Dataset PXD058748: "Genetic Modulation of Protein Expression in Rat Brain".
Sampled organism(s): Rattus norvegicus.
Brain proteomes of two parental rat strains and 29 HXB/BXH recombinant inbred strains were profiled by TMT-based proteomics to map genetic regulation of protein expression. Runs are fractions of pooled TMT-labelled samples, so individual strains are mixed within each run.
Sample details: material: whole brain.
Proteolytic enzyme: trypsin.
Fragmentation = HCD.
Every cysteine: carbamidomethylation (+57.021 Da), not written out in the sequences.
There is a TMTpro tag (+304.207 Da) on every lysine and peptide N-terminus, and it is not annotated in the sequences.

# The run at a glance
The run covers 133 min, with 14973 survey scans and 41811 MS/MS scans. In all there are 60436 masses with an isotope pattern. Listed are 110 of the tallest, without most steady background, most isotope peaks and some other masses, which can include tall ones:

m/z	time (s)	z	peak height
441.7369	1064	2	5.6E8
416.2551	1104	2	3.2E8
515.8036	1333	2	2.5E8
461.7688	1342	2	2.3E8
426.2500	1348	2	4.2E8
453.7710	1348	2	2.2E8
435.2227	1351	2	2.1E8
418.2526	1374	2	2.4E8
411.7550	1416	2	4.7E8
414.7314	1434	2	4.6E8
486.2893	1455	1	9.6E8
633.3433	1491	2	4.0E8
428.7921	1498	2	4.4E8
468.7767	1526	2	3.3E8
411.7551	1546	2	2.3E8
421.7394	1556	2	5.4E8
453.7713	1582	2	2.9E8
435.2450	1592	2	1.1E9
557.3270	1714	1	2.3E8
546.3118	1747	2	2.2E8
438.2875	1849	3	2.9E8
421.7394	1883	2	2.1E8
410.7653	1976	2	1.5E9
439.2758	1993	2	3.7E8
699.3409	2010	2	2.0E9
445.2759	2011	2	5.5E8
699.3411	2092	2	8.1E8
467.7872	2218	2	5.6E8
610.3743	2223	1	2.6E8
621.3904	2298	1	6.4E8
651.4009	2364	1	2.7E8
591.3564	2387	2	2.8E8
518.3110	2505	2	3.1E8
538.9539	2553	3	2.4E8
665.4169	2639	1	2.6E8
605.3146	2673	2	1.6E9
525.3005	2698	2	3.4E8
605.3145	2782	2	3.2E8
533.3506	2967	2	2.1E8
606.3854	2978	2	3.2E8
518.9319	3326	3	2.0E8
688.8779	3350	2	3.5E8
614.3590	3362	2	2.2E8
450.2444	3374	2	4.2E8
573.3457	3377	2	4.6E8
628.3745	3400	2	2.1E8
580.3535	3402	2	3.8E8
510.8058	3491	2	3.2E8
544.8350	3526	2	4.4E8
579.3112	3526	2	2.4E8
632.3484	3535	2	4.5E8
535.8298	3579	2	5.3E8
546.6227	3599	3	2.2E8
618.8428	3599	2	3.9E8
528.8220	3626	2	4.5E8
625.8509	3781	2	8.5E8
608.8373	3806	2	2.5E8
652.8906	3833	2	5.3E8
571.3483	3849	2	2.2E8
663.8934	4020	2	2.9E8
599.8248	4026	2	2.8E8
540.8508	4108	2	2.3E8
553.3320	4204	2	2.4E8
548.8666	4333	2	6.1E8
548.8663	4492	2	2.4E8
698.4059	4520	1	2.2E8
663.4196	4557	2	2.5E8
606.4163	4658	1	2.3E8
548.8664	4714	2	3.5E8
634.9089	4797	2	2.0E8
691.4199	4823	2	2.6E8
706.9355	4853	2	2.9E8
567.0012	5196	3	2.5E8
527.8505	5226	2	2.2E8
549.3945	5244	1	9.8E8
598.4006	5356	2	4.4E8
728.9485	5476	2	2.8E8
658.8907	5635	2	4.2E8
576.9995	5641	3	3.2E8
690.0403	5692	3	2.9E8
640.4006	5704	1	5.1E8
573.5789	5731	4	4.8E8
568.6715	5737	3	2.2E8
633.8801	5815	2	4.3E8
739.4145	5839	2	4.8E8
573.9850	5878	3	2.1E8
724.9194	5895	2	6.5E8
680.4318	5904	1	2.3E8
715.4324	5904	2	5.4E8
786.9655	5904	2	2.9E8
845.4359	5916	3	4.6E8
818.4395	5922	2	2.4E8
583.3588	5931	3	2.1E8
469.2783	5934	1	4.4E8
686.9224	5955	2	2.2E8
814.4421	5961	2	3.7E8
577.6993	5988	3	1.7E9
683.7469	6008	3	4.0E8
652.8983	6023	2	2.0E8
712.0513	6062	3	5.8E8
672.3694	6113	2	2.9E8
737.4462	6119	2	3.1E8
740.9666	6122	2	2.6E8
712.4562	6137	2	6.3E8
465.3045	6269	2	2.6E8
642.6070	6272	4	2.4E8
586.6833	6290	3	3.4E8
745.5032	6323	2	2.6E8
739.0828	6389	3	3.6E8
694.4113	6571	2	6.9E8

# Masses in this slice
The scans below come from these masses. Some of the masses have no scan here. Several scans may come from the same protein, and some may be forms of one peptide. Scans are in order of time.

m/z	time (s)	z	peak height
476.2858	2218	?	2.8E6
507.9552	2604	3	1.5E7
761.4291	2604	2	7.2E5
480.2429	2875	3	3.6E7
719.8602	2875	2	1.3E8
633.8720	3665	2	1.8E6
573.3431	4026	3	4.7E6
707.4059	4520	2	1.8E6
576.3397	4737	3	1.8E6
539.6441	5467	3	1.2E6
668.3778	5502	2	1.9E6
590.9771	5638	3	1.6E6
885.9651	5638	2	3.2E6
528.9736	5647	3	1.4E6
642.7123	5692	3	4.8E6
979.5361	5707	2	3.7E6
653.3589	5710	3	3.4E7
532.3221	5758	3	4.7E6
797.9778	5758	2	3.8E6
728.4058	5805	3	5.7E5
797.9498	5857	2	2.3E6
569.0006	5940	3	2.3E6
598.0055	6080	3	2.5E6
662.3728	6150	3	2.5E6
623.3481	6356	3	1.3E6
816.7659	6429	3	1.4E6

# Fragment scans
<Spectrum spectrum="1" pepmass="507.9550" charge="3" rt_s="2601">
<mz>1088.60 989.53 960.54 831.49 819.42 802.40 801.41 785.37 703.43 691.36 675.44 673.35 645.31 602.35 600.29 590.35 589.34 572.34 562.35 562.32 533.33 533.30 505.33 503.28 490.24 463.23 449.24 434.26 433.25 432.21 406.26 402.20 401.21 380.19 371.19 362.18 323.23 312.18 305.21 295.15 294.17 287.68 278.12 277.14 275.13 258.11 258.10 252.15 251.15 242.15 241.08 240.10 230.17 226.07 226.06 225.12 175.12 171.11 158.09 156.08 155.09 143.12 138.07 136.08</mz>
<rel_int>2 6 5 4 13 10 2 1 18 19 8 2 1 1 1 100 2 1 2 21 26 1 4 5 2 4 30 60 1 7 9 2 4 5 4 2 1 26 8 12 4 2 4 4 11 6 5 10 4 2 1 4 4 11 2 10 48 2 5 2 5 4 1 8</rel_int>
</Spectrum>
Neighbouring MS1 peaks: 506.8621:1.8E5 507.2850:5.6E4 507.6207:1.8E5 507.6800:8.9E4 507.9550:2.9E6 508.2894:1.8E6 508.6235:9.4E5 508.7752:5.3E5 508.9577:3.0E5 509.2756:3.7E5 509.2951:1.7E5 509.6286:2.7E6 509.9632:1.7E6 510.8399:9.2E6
Candidate: EVGIQEIHHR
P(correct): 0.99
Could also be: none
Protein: Elongator complex protein 3 (Elp3, D4ACM1)
Fragment annotation: 143.12 GI-CO internal, 158.09 y1-NH3, 171.11 GI internal, 175.12 y1, 225.12 y3++, 240.10 QE-H2O internal, 242.15 IQ internal, 251.15 IH internal, 258.11 QE internal, 275.13 HH internal, 294.17 y2-H2O, 295.15 y2-NH3, 305.21 whole tag, 312.18 y2, 362.18 EIH-H2O internal, 371.19 IQE internal, 380.19 EIH internal, 401.21 y6-H2O++, 406.26 a1, 432.21 y3-NH3, 434.26 b1, 449.24 y3, 505.33 a2, 533.33 b2, 562.32 y4, 562.35 a3, 572.34 b3-H2O, 590.35 b3, 673.35 y5-H2O, 675.44 a4, 691.36 y5, 703.43 b4, 801.41 y6-H2O, 802.40 y6-NH3, 819.42 y6, 831.49 b5, 960.54 b6, 989.53 y8, 1088.60 y9

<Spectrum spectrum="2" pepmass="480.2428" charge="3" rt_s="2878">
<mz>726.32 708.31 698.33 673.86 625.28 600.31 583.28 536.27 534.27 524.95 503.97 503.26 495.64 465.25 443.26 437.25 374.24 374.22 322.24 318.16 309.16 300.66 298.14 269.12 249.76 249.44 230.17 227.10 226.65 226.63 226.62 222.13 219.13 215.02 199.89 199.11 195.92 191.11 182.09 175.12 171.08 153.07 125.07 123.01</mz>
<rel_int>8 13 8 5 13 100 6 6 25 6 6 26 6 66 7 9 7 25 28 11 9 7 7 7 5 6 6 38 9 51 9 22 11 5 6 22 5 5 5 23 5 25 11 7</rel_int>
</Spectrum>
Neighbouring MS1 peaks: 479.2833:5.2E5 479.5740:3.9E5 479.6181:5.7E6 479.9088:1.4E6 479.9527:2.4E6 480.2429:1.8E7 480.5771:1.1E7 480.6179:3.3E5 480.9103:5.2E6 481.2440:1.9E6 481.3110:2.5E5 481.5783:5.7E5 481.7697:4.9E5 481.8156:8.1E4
Candidate: CCTLPEAQR
P(correct): 0.99
Could also be: none
Protein: Albumin (Alb, P02770)
Fragment annotation: 175.12 y1, 199.11 PE-CO internal, 227.10 PE internal, 298.14 PEA internal, 300.66 y5++, 374.22 y3, 437.25 a1, 465.25 b1, 503.26 y4, 583.28 y5-NH3, 600.31 y5, 625.28 b2, 698.33 a3, 708.31 b3-H2O, 726.32 b3

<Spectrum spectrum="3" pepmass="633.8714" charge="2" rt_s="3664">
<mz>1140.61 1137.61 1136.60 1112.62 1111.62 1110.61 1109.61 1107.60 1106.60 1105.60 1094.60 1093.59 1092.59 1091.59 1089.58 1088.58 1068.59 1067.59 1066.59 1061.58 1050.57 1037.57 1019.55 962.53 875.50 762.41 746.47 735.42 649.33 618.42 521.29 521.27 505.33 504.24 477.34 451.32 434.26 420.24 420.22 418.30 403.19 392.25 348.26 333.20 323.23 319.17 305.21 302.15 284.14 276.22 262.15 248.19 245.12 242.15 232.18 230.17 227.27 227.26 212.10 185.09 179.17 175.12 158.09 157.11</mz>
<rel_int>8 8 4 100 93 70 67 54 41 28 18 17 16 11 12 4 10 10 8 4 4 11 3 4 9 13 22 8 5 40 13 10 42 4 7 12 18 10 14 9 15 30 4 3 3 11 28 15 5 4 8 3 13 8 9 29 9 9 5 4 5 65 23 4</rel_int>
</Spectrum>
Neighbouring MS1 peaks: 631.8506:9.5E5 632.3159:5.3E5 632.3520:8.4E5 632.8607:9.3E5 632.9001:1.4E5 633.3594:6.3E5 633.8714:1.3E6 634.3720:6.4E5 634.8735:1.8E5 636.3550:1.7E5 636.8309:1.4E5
Candidate: SLLQTTGSR
P(correct): 0.99
Could also be: none
Protein: DDHD domain containing 1 (Ddhd1, A0A8I5ZSB2)
Fragment annotation: 157.11 y1-H2O, 158.09 y1-NH3, 175.12 y1, 245.12 y2-NH3, 262.15 y2, 302.15 y3-NH3, 305.21 whole tag, 319.17 y3, 392.25 b1, 403.19 y4-NH3, 420.22 y4, 477.34 a2, 504.24 y5-NH3, 505.33 b2, 521.27 y5, 618.42 b3, 649.33 y6, 746.47 b4, 762.41 y7, 875.50 y8

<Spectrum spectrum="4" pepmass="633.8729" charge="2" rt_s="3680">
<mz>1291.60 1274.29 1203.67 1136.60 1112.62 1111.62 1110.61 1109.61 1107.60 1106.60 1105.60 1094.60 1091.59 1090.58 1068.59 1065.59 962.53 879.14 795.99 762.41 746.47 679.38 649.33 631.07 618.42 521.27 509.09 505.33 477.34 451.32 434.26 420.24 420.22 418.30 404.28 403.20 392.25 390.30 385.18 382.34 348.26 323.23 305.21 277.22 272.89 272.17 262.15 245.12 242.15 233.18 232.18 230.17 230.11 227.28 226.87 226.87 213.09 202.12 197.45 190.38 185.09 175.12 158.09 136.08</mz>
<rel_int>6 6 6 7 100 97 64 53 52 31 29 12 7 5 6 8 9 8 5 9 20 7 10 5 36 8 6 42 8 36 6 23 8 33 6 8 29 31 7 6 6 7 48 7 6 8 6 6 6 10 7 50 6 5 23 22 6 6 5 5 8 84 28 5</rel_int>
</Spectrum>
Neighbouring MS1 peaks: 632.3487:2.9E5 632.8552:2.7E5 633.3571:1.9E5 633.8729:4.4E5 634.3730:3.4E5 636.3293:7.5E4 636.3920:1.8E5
The same precursor as scan 3 and at about the same time. Shared peaks include that scan's b3, b4, y1, y2, y4, y5, y6 and y7.
Candidate: SLLQTTGSR
P(correct): 0.99
Could also be: none
Protein: DDHD domain containing 1 (Ddhd1, A0A8I5ZSB2)
Fragment annotation: 158.09 y1-NH3, 175.12 y1, 245.12 y2-NH3, 262.15 y2, 305.21 whole tag, 392.25 b1, 403.20 y4-NH3, 420.22 y4, 477.34 a2, 505.33 b2, 521.27 y5, 618.42 b3, 649.33 y6, 746.47 b4, 762.41 y7

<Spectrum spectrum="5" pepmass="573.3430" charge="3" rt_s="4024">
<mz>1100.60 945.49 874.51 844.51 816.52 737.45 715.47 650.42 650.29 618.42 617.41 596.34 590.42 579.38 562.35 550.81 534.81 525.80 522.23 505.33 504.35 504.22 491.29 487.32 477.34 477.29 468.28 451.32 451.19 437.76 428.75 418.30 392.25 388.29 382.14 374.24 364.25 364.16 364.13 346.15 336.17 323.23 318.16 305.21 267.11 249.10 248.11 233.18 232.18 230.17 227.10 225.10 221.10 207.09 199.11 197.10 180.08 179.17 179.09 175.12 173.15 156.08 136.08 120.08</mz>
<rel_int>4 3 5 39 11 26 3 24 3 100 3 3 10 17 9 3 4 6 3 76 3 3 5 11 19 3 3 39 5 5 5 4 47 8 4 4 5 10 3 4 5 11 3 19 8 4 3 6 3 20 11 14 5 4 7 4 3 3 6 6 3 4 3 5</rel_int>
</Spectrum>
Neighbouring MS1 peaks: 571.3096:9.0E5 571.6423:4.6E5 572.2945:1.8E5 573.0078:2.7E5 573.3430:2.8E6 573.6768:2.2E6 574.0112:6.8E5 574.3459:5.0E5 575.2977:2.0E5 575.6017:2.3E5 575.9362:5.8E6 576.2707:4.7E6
Candidate: SILPEHSAQK
P(correct): 0.99
Could also be: none
Protein: Apoptotic chromatin condensation inducer 1 (Acin1, A0A8I5Y5F2)
Fragment annotation: 197.10 HS-CO internal, 199.11 PE-CO internal, 207.09 HS-H2O internal, 225.10 HS internal, 227.10 PE internal, 249.10 EH-H2O internal, 267.11 EH internal, 305.21 whole tag, 346.15 PEH-H2O internal, 364.16 PEH internal, 364.25 a1, 392.25 b1, 428.75 y5-H2O++, 437.76 y5++, 451.19 PEHS internal, 451.32 y1, 477.34 a2, 487.32 b2-H2O, 491.29 b6++, 505.33 b2, 522.23 PEHSA internal, 525.80 b7-H2O++, 534.81 b7++, 550.81 y7++, 562.35 y2-NH3, 579.38 y2, 590.42 a3, 618.42 b3, 650.29 PEHSAQ internal, 650.42 y3, 715.47 b4, 737.45 y4, 816.52 a5, 844.51 b5, 874.51 y5, 1100.60 y7

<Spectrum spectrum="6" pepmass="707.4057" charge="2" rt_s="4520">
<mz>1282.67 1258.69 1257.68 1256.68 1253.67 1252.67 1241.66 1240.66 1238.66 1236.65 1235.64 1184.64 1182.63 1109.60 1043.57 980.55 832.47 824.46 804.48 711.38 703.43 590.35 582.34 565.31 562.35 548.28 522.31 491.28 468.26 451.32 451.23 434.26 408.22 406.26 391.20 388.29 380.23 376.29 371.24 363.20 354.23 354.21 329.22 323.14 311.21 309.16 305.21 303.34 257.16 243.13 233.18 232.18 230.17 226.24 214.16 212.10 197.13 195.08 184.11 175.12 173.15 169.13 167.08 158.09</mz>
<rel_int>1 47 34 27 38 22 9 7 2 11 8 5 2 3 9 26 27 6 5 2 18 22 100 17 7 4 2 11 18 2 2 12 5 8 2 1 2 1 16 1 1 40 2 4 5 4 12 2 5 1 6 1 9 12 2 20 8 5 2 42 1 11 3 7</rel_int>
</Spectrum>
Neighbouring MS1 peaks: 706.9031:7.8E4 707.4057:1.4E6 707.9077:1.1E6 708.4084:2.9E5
Candidate: EGVLEPNPVR
P(correct): 0.99
Could also be: none
Protein: Coiled-coil domain containing 9 (Ccdc9, M0RA86)
Fragment annotation: 158.09 y1-NH3, 169.13 PV-CO internal, 175.12 y1, 184.11 PN-CO internal, 197.13 PV internal, 212.10 PN internal, 243.13 LE internal, 257.16 y2-NH3, 305.21 whole tag, 309.16 PNP internal, 354.21 y3-NH3, 371.24 y3, 406.26 a1, 408.22 PNPV internal, 434.26 b1, 468.26 y4-NH3, 491.28 b2, 562.35 a3, 565.31 y5-NH3, 582.34 y5, 590.35 b3, 703.43 b4, 711.38 y6, 804.48 a5, 824.46 y7, 832.47 b5, 980.55 y9, 1043.57 b7

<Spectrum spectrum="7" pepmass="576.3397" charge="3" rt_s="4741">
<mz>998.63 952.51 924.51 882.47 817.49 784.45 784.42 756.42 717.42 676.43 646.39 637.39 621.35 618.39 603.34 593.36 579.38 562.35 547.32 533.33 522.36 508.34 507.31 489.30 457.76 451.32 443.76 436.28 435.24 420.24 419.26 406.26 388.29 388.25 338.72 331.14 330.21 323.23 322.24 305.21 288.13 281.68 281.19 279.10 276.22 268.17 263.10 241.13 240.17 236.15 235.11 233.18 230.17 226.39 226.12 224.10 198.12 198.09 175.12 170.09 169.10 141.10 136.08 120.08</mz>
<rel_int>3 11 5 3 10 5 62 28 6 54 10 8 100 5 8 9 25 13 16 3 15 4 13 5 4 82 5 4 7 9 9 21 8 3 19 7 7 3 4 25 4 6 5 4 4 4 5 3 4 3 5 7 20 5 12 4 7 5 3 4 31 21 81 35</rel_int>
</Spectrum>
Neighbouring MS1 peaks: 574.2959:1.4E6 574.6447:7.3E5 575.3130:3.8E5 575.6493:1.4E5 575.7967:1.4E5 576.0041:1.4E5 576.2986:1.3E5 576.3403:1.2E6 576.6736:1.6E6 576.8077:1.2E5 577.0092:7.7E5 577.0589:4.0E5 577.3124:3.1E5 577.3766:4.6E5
Candidate: TTNYPAVPQK
P(correct): 0.99
Could also be: none
Protein: Zinc finger CCCH domain-containing protein 14 (Zc3h14, Q7TMD5)
Fragment annotation: 136.08 imm Y, 141.10 PA-CO internal, 169.10 PA internal, 198.12 PQ-CO internal, 226.12 PQ internal, 268.17 PAV internal, 281.68 y2-NH3++, 305.21 whole tag, 330.21 y3-NH3++, 338.72 y3++, 388.25 y4++, 406.26 b1, 451.32 y1, 489.30 b2-H2O, 507.31 b2, 562.35 y2-NH3, 579.38 y2, 593.36 a3, 603.34 b3-H2O, 621.35 b3, 676.43 y3, 756.42 a4, 784.42 b4, 924.51 a6, 952.51 b6

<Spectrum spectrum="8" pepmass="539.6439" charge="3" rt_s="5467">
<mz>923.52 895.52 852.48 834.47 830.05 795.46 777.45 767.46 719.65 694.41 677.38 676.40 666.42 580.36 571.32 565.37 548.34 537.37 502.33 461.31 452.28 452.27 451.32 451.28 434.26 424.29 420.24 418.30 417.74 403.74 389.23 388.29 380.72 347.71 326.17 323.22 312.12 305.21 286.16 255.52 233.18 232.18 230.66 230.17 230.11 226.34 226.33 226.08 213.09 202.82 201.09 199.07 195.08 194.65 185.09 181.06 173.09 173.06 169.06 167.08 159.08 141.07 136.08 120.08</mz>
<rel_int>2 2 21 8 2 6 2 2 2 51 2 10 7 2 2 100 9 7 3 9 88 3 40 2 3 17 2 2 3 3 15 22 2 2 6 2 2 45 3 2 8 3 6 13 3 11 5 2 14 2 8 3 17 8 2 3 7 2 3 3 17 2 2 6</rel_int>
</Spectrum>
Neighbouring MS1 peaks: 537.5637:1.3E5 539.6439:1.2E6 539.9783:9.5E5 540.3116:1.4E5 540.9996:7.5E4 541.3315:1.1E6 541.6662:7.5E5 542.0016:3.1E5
Candidate: FLETGAENK
P(correct): 0.99
Could also be: none
Protein: Guanine nucleotide exchange factor DBS (Mcf2l, Q63406)
Fragment annotation: 120.08 imm F, 141.07 TG-H2O internal, 159.08 TG internal, 173.09 AE-CO internal, 201.09 AE internal, 230.11 TGA internal, 305.21 whole tag, 347.71 y3++, 424.29 a1, 451.32 y1, 452.28 b1, 537.37 a2, 548.34 y2-NH3, 565.37 b2, 666.42 a3, 676.40 b3-H2O, 677.38 y3-NH3, 694.41 b3, 767.46 a4, 777.45 b4-H2O, 795.46 b4, 834.47 b5-H2O, 852.48 b5, 895.52 a6, 923.52 b6

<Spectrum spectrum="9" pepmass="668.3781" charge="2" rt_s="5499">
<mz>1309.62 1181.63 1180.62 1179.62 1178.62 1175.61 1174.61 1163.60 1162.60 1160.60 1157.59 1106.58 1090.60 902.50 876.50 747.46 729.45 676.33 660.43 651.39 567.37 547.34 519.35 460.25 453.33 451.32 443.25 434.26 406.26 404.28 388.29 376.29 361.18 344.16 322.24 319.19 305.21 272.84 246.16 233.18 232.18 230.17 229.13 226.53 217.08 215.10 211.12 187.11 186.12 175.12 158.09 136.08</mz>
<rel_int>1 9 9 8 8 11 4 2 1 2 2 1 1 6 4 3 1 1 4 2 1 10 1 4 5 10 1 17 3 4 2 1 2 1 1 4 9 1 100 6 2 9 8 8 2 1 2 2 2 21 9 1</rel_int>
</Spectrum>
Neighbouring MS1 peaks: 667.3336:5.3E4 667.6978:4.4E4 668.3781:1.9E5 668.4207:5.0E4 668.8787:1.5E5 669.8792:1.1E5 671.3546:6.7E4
Candidate: ELLSEVDAR
P(correct): 0.99
Could also be: none
Protein: SH2 domain containing 3C (Predicted) (Sh2d3c, A6JU82)
Fragment annotation: 158.09 y1-NH3, 175.12 y1, 187.11 VD-CO internal, 215.10 VD internal, 217.08 SE internal, 229.13 y2-NH3, 246.16 y2, 305.21 whole tag, 344.16 y3-NH3, 361.18 y3, 406.26 a1, 434.26 b1, 443.25 LLSE internal, 460.25 y4, 519.35 a2, 547.34 b2, 660.43 b3, 676.33 y6, 729.45 b4-H2O, 747.46 b4, 876.50 b5, 902.50 y8, 1090.60 b7

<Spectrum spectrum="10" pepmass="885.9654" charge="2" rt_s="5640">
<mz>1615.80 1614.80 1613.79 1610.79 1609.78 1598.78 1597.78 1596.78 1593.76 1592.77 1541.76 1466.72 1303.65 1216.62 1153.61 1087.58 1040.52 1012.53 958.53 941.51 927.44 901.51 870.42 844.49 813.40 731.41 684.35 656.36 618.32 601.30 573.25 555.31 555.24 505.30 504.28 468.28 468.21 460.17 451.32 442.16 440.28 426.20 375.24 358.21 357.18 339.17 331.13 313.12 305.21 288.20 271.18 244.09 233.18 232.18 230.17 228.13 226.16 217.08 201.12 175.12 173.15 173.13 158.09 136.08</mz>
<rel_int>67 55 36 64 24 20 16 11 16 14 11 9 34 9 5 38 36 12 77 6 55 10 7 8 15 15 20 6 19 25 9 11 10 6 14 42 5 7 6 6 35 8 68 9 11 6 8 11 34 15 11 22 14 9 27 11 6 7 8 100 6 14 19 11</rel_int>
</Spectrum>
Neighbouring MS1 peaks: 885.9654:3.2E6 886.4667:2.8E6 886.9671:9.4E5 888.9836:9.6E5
Candidate: YSEEGGLINESLR
P(correct): 0.99
Could also be: none
Protein: Transient receptor potential cation channel subfamily M member 3 (Trpm3, A0A8I6ALW5)
Fragment annotation: 136.08 imm Y, 158.09 y1-NH3, 173.13 SL-CO internal, 175.12 y1, 201.12 SL internal, 217.08 SE internal, 228.13 IN internal, 244.09 NE internal, 271.18 y2-NH3, 288.20 y2, 305.21 whole tag, 313.12 NES-H2O internal, 331.13 NES internal, 339.17 INE-H2O internal, 357.18 INE internal, 358.21 y3-NH3, 375.24 y3, 440.28 a1, 468.28 b1, 504.28 y4, 555.31 b2, 601.30 y5-NH3, 618.32 y5, 656.36 a3, 684.35 b3, 731.41 y6, 813.40 b4, 844.49 y7, 870.42 b5, 901.51 y8, 927.44 b6, 941.51 y9-NH3, 958.53 y9, 1012.53 a7, 1040.52 b7, 1087.58 y10, 1153.61 b8, 1216.62 y11, 1303.65 y12

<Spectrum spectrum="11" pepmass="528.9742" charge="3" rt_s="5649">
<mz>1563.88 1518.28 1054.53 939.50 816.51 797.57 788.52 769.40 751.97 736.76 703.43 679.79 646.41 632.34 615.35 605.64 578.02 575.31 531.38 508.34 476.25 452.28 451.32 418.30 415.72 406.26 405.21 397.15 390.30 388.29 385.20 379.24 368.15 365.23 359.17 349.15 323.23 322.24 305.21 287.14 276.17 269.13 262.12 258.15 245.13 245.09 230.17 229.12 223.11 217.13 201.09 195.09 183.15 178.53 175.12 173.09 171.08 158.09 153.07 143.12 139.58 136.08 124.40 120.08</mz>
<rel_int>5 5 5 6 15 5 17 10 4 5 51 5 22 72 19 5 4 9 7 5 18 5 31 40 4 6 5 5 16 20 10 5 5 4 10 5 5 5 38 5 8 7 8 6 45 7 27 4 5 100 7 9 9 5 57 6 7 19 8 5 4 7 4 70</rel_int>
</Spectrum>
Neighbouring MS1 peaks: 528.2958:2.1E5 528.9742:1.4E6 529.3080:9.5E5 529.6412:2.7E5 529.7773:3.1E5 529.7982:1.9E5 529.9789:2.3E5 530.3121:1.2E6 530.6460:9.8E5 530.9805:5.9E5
Candidate: LLDGIHGVTAER
P(correct): 0.99
Could also be: none
Protein: Serine/threonine-protein kinase (Ulk1, D3ZMG0)
Fragment annotation: 158.09 y1-NH3, 175.12 y1, 258.15 GVT internal, 287.14 y2-NH3, 305.21 whole tag, 385.20 y7++, 390.30 a1, 418.30 b1, 476.25 y4, 531.38 b2, 575.31 y5, 632.34 y6, 646.41 b3, 703.43 b4, 769.40 y7, 788.52 a5, 816.51 b5, 939.50 y9, 1054.53 y10

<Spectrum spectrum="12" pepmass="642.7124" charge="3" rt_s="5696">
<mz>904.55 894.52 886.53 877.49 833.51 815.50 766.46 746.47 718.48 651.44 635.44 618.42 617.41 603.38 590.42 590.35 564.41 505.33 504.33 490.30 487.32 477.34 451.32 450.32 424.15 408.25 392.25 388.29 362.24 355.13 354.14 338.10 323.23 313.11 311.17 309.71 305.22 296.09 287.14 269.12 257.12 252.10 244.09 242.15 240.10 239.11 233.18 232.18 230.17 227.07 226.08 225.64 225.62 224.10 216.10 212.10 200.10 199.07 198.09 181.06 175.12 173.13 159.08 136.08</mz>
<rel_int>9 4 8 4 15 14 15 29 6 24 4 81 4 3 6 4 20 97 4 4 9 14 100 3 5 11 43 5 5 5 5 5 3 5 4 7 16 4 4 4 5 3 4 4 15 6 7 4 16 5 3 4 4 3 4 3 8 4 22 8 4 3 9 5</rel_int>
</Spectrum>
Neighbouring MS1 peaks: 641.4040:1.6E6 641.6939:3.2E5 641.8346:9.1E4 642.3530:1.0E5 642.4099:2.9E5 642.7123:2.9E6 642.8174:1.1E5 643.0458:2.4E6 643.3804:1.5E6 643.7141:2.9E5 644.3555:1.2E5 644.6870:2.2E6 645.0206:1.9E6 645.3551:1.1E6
Candidate: SIIQSAQQDSIK
P(correct): 0.99
Could also be: none
Protein: Stalled ribosome sensor GCN1 (Gcn1, F1LRI5)
Fragment annotation: 159.08 SA internal, 198.09 QS-H2O internal, 200.10 AQ internal, 216.10 QS internal, 242.15 IQ internal, 244.09 QD internal, 257.12 QQ internal, 269.12 QSA-H2O internal, 287.14 QSA internal, 305.22 whole tag, 392.25 b1, 451.32 y1, 477.34 a2, 487.32 b2-H2O, 505.33 b2, 564.41 y2, 590.42 a3, 618.42 b3, 651.44 y3, 718.48 a4, 746.47 b4, 766.46 y4, 815.50 b5-H2O, 833.51 b5, 877.49 y5-NH3, 886.53 b6-H2O, 894.52 y5, 904.55 b6

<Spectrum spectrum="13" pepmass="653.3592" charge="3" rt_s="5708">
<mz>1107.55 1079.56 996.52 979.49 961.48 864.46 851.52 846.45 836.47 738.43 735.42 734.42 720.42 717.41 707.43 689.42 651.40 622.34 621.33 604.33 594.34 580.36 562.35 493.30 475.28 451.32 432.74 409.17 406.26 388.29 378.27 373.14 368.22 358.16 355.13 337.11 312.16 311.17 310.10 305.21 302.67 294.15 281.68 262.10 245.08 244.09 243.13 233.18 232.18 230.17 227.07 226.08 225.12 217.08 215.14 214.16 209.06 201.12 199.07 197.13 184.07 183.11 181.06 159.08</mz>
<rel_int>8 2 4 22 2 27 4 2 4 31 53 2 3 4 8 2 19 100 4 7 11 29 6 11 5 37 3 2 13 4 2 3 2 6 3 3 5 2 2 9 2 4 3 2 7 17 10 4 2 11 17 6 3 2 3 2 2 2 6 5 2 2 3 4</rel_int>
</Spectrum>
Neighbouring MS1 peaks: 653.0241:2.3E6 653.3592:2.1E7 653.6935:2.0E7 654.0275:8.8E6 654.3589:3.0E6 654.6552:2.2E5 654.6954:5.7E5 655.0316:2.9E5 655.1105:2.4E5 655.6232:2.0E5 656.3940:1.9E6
Candidate: TSELEDQLSAEK
P(correct): 0.99
Could also be: none
Protein: Cortactin-binding protein 2 (Cttnbp2, Q2IBD4)
Fragment annotation: 159.08 SA internal, 183.11 LS-H2O internal, 199.07 SE-H2O internal, 201.12 LS internal, 215.14 EL-CO internal, 217.08 SE internal, 225.12 EL-H2O internal, 227.07 ED-H2O internal, 243.13 EL internal, 244.09 DQ internal, 245.08 ED internal, 281.68 y2-H2O++, 305.21 whole tag, 355.13 EDQ-H2O internal, 358.16 LED internal, 373.14 EDQ internal, 378.27 a1, 406.26 b1, 451.32 y1, 475.28 b2-H2O, 493.30 b2, 562.35 y2-H2O, 580.36 y2, 594.34 a3, 604.33 b3-H2O, 622.34 b3, 651.40 y3, 707.43 a4, 717.41 b4-H2O, 720.42 y4-H2O, 735.42 b4, 738.43 y4, 836.47 a5, 846.45 b5-H2O, 851.52 y5, 864.46 b5, 961.48 b6-H2O, 979.49 b6, 1079.56 a7, 1107.55 b7

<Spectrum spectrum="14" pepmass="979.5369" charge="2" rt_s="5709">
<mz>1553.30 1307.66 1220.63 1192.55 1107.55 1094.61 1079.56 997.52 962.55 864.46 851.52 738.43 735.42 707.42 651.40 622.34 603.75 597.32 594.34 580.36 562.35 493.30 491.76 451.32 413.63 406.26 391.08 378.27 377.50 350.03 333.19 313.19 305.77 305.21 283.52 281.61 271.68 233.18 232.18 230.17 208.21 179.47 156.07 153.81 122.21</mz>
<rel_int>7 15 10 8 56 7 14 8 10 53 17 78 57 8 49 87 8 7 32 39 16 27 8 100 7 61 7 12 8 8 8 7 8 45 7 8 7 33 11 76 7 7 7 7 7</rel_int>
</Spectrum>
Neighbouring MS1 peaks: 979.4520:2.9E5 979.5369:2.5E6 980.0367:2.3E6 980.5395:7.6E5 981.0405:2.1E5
The same neutral mass as scan 13, at another charge and at about the same time. The peaks in common include that scan's b4, b5, b7, y1, y2, y3, y4 and y5.
Candidate: TSELEDQLSAEK
P(correct): 0.99
Could also be: none
Protein: Cortactin-binding protein 2 (Cttnbp2, Q2IBD4)
Fragment annotation: 305.21 whole tag, 378.27 a1, 406.26 b1, 451.32 y1, 493.30 b2, 562.35 y2-H2O, 580.36 y2, 594.34 a3, 622.34 b3, 651.40 y3, 707.42 a4, 735.42 b4, 738.43 y4, 851.52 y5, 864.46 b5, 962.55 y6-NH3, 1079.56 a7, 1094.61 y7, 1107.55 b7, 1220.63 b8, 1307.66 b9

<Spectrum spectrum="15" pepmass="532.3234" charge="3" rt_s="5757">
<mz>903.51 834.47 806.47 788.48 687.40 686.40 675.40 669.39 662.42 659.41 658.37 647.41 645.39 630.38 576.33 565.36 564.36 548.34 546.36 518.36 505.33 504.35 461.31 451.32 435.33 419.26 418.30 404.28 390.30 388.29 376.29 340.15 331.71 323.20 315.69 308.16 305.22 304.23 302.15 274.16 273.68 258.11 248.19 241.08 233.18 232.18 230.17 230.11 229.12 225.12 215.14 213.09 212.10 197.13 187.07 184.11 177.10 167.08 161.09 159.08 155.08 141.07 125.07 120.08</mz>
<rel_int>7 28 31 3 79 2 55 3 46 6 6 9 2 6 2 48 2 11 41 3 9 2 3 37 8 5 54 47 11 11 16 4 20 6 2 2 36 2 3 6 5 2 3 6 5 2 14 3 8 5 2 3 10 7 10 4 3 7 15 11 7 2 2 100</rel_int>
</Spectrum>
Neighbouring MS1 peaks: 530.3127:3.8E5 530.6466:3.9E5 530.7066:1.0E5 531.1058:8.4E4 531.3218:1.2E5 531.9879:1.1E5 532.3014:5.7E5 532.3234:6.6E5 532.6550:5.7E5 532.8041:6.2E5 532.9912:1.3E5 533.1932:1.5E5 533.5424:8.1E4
Candidate: VEPGFVPNK
P(correct): 0.99
Could also be: none
Protein: Serine/threonine-protein kinase 32C (Stk32c, D4A3D9)
Fragment annotation: 120.08 imm F, 155.08 PG internal, 184.11 PN-CO internal, 197.13 VP internal, 212.10 PN internal, 302.15 PGF internal, 305.22 whole tag, 323.20 y3-NH3++, 331.71 y3++, 376.29 a1, 404.28 b1, 451.32 y1, 505.33 a2, 548.34 y2-NH3, 565.36 y2, 630.38 b3, 645.39 y3-NH3, 659.41 a4, 662.42 y3, 669.39 b4-H2O, 687.40 b4, 806.47 a5, 834.47 b5

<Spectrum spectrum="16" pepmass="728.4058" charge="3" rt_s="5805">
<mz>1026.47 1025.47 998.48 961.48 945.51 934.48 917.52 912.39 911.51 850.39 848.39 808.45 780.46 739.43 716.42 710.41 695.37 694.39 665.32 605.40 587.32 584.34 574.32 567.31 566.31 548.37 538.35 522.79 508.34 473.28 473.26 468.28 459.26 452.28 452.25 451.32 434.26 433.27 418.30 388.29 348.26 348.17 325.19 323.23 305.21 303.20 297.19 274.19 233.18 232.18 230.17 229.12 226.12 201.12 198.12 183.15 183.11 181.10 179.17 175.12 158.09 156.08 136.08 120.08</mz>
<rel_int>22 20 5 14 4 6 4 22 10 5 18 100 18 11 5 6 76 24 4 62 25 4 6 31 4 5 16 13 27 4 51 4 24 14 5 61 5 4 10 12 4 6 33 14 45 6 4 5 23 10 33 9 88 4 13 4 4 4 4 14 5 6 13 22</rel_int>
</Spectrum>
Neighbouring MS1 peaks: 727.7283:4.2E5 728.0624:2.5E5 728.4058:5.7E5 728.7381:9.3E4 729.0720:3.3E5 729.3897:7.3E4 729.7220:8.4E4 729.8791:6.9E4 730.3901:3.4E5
Candidate: FDQLHVEVTASNSK
P(correct): 0.99
Could also be: none
Protein: Inter-alpha-trypsin inhibitor heavy chain 5 (Itih5, M0RAR2)
Fragment annotation: 120.08 imm F, 305.21 whole tag, 451.32 y1, 452.28 b1, 473.26 b5++, 522.79 b6++, 538.35 y2, 567.31 b2, 587.32 b7++, 695.37 b3, 739.43 y4, 780.46 a4, 808.45 b4, 911.51 y6, 917.52 a5, 945.51 b5

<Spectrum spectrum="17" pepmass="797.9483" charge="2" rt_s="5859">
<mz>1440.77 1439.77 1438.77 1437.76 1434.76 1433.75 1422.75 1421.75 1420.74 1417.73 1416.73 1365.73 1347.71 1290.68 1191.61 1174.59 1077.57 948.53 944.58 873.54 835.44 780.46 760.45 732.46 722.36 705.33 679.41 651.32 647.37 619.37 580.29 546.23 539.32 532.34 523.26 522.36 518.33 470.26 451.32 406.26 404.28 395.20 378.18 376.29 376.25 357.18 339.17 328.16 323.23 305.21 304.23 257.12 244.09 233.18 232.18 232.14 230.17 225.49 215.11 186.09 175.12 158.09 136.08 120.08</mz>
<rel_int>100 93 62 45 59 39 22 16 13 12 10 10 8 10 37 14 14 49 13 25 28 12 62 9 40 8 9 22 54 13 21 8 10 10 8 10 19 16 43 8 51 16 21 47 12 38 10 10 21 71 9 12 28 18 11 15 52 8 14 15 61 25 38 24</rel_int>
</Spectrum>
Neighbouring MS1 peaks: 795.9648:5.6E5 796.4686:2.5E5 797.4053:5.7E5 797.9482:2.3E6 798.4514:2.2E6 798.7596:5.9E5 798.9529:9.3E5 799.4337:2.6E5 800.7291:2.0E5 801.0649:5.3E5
Candidate: VNELIAAGQYGR
P(correct): 0.99
Could also be: none
Protein: Large ribosomal subunit protein bL21m (Mrpl21, A0A8I5ZYV7)
Fragment annotation: 136.08 imm Y, 158.09 y1-NH3, 175.12 y1, 186.09 GQ internal, 215.11 y2-NH3, 232.14 y2, 244.09 NE internal, 257.12 AGQ internal, 305.21 whole tag, 328.16 AAGQ internal, 339.17 NEL-H2O internal, 357.18 NEL internal, 376.29 a1, 378.18 y3-NH3, 395.20 y3, 404.28 b1, 470.26 NELI internal, 518.33 b2, 523.26 y4, 580.29 y5, 619.37 a3, 647.37 b3, 651.32 y6, 705.33 y7-NH3, 722.36 y7, 732.46 a4, 760.45 b4, 835.44 y8, 873.54 b5, 944.58 b6, 948.53 y9, 1077.57 y10, 1174.59 y11-NH3, 1191.61 y11

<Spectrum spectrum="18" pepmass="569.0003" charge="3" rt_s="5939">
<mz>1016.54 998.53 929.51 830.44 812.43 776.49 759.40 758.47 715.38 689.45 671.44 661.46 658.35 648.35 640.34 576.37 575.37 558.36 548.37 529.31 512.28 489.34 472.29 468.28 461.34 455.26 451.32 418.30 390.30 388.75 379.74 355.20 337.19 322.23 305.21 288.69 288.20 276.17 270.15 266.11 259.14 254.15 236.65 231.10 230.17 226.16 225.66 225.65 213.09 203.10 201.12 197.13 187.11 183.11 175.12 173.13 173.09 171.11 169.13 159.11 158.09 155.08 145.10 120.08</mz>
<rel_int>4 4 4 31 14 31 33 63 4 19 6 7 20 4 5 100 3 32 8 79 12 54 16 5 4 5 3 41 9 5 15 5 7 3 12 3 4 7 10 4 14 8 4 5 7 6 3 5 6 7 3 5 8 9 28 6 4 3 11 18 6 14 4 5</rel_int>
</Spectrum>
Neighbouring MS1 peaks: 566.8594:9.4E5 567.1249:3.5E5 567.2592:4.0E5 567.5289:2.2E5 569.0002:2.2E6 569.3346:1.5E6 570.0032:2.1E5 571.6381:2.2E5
Candidate: LASISVATEGPVTR
P(correct): 0.99
Could also be: none
Protein: Cortactin-binding protein 2 (Cttnbp2, Q2IBD4)
Fragment annotation: 145.10 AT-CO internal, 155.08 GP internal, 158.09 y1-NH3, 159.11 SV-CO internal, 169.13 PV-CO internal, 171.11 VA internal, 173.09 AT internal, 173.13 SI-CO internal, 175.12 y1, 183.11 SI-H2O internal, 187.11 SV internal, 197.13 PV internal, 201.12 SI internal, 203.10 TE-CO internal, 213.09 TE-H2O internal, 231.10 TE internal, 236.65 y4++, 254.15 GPV internal, 259.14 y2-NH3, 276.17 y2, 305.21 whole tag, 355.20 GPVT internal, 390.30 a1, 418.30 b1, 455.26 y4-NH3, 461.34 a2, 472.29 y4, 489.34 b2, 512.28 y5-NH3, 529.31 y5, 548.37 a3, 558.36 b3-H2O, 576.37 b3, 640.34 y6-H2O, 658.35 y6, 661.46 a4, 671.44 b4-H2O, 689.45 b4, 758.47 b5-H2O, 759.40 y7, 776.49 b5, 812.43 y8-H2O, 830.44 y8, 929.51 y9, 998.53 y10-H2O, 1016.54 y10

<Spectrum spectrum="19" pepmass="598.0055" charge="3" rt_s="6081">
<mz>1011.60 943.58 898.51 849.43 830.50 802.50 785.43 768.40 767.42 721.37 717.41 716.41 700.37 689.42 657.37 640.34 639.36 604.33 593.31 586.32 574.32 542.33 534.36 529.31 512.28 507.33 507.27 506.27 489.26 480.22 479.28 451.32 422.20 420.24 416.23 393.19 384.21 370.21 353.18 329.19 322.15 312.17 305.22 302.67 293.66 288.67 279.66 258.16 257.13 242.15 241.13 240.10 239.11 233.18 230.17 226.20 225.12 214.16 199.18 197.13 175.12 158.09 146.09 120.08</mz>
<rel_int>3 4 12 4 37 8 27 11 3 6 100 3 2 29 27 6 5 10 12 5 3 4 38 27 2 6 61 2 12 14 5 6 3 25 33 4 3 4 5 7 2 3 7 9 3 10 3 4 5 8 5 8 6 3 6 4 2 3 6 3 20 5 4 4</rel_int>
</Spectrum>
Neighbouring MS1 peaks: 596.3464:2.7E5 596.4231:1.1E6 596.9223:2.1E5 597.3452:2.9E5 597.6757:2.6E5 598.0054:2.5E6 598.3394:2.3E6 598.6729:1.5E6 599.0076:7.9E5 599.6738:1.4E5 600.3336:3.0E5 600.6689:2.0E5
Candidate: DSPLLLQQISAM[+15.9949]R
P(correct): 0.99
Could also be: none
Protein: Dynactin subunit 1 (Dctn1, P28023)
Fragment annotation: 158.09 y1-NH3, 175.12 y1, 214.16 LQ-CO internal, 242.15 LQ internal, 257.13 QQ internal, 258.16 y2-CH4SO, 305.22 whole tag, 322.15 y2, 329.19 y3-CH4SO, 370.21 LQQ internal, 393.19 y3, 416.23 y4-CH4SO, 420.24 b1, 479.28 a2, 480.22 y4, 489.26 b2-H2O, 507.27 b2, 529.31 y5-CH4SO, 586.32 b3-H2O, 593.31 y5, 604.33 b3, 657.37 y6-CH4SO, 689.42 a4, 717.41 b4, 721.37 y6, 785.43 y7-CH4SO, 802.50 a5, 830.50 b5, 849.43 y7, 898.51 y8-CH4SO, 943.58 b6, 1011.60 y9-CH4SO

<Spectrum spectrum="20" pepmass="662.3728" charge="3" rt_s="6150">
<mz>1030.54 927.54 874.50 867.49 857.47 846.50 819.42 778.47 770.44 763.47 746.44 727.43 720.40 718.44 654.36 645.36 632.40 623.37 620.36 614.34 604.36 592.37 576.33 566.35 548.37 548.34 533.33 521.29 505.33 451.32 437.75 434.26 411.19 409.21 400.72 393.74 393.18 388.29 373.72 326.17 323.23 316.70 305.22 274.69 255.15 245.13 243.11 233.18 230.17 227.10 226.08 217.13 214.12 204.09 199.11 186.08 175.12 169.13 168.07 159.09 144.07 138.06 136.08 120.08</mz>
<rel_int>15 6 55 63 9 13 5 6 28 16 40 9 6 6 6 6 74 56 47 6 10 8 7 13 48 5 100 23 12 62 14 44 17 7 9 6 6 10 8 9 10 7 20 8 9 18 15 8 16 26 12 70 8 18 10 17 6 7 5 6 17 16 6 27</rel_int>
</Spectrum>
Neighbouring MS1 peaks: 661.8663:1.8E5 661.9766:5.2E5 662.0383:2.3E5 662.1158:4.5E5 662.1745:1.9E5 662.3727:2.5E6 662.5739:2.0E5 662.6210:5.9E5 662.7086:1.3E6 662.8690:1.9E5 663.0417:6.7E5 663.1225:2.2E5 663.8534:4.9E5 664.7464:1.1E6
Candidate: EVVNQPFPFGDK
P(correct): 0.99
Could also be: none
Protein: Inositol 1,4,5-trisphosphate-gated calcium channel ITPR2 (Itpr2, P29995)
Fragment annotation: 120.08 imm F, 214.12 VN internal, 217.13 PF-CO internal, 243.11 NQ internal, 245.13 PF internal, 305.22 whole tag, 434.26 b1, 451.32 y1, 505.33 a2, 533.33 b2, 548.34 y2-H2O, 566.35 y2, 623.37 y3, 632.40 b3, 718.44 a4, 746.44 b4, 770.44 y4, 846.50 a5, 857.47 b5-NH3, 867.49 y5, 874.50 b5

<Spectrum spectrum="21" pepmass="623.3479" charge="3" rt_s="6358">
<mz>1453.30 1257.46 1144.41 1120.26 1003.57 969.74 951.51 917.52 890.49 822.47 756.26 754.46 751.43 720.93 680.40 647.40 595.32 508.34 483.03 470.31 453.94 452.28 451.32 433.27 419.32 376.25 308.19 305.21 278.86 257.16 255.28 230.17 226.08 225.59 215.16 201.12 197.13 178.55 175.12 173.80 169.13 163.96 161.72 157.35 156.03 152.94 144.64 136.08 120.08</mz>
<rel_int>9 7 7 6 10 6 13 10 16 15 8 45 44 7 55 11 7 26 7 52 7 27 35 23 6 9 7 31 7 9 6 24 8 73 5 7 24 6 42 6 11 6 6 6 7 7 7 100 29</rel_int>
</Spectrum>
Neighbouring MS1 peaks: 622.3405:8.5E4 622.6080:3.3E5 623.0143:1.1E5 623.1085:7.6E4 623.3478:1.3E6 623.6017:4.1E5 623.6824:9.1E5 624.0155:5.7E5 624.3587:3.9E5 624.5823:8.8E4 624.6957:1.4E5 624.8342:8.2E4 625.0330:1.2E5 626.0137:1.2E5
Candidate: FLDAAEYGNIPVVR
P(correct): 0.99
Could also be: none
Protein: Short transient receptor potential channel 3 (Trpc3, Q9JMI9)
Fragment annotation: 120.08 imm F, 136.08 imm Y, 169.13 PV-CO internal, 175.12 y1, 197.13 PV internal, 257.16 y2-NH3, 305.21 whole tag, 452.28 b1, 470.31 y4, 680.40 b3, 751.43 b4, 754.46 y7, 822.47 b5, 917.52 y8, 951.51 b6

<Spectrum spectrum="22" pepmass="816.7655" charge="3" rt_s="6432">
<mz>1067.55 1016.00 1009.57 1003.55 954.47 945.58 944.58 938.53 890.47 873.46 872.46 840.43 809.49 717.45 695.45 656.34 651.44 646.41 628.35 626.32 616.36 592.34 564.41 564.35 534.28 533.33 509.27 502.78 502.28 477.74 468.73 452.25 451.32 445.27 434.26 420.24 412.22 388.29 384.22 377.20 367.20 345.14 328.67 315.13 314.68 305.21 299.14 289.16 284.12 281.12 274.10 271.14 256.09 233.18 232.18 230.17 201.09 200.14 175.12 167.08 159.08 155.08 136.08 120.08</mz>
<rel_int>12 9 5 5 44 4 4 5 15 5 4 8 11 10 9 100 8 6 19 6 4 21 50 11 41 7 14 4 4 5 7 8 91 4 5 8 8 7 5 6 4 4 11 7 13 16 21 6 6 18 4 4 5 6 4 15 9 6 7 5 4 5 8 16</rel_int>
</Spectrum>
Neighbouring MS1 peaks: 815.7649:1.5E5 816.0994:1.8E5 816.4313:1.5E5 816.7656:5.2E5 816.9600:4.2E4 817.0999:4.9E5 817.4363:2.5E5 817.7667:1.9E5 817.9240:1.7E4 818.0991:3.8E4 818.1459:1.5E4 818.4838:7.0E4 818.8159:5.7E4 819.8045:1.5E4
Candidate: M[+15.9949]GFPSNIVDSAAENMIK
P(correct): 0.99
Could also be: none
Protein: Succinate--CoA ligase [ADP-forming] subunit beta, mitochondrial (Sucla2, A0A8I6A1U8)
Fragment annotation: 120.08 imm F, 159.08 SA internal, 201.09 AE internal, 256.09 DSA-H2O internal, 274.10 DSA internal, 281.12 PSN-H2O internal, 299.14 PSN internal, 305.21 whole tag, 315.13 AEN internal, 345.14 DSAA internal, 412.22 PSNI internal, 445.27 b2-CH4SO, 451.32 y1, 452.25 b1, 509.27 b2, 564.41 y2, 592.34 b3-CH4SO, 626.32 PSNIVD internal, 628.35 a3, 656.34 b3, 695.45 y3, 809.49 y4, 840.43 b5, 890.47 b6-CH4SO, 938.53 y5, 954.47 b6, 1003.55 b7-CH4SO, 1009.57 y6, 1067.55 b7

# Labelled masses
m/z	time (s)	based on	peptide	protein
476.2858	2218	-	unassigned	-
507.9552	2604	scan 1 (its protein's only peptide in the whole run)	EVGIQEIHHR	Elp3 (rests on one peptide)
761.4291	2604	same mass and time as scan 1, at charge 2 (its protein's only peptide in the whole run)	EVGIQEIHHR	Elp3 (rests on one peptide)
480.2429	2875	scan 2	CCTLPEAQR	Alb
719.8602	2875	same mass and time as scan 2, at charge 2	CCTLPEAQR	Alb
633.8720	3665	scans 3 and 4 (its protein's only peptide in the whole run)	SLLQTTGSR	Ddhd1 (rests on one peptide)
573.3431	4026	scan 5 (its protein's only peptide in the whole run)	SILPEHSAQK	Acin1 (rests on one peptide)
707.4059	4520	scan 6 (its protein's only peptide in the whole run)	EGVLEPNPVR	Ccdc9 (rests on one peptide)
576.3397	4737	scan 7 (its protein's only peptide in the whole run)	TTNYPAVPQK	Zc3h14 (rests on one peptide)
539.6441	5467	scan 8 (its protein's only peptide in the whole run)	FLETGAENK	Mcf2l (rests on one peptide)
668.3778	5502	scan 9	ELLSEVDAR	Sh2d3c
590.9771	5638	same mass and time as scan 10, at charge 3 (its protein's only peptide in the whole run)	YSEEGGLINESLR	Trpm3 (rests on one peptide)
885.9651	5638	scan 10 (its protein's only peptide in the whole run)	YSEEGGLINESLR	Trpm3 (rests on one peptide)
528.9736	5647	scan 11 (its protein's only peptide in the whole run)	LLDGIHGVTAER	Ulk1 (rests on one peptide)
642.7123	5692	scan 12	SIIQSAQQDSIK	Gcn1
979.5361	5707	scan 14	TSELEDQLSAEK	Cttnbp2
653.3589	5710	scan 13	TSELEDQLSAEK	Cttnbp2
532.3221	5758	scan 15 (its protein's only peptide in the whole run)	VEPGFVPNK	Stk32c (rests on one peptide)
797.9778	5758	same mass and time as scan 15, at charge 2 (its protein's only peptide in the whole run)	VEPGFVPNK	Stk32c (rests on one peptide)
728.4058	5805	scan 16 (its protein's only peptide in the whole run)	FDQLHVEVTASNSK	Itih5 (rests on one peptide)
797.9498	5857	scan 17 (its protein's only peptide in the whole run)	VNELIAAGQYGR	Mrpl21 (rests on one peptide)
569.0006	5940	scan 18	LASISVATEGPVTR	Cttnbp2
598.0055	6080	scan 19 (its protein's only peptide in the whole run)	DSPLLLQQISAM[+15.9949]R	Dctn1 (rests on one peptide)
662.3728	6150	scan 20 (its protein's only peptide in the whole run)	EVVNQPFPFGDK	Itpr2 (rests on one peptide)
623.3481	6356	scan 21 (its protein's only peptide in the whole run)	FLDAAEYGNIPVVR	Trpc3 (rests on one peptide)
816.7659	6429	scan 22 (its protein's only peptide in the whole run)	M[+15.9949]GFPSNIVDSAAENMIK	Sucla2 (rests on one peptide)

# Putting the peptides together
- Scans 13, 14 and 18: 2 peptides of Cortactin-binding protein 2 (Cttnbp2, Q2IBD4). These scans cover residues 205-216 and 289-302 of its 1649 residues.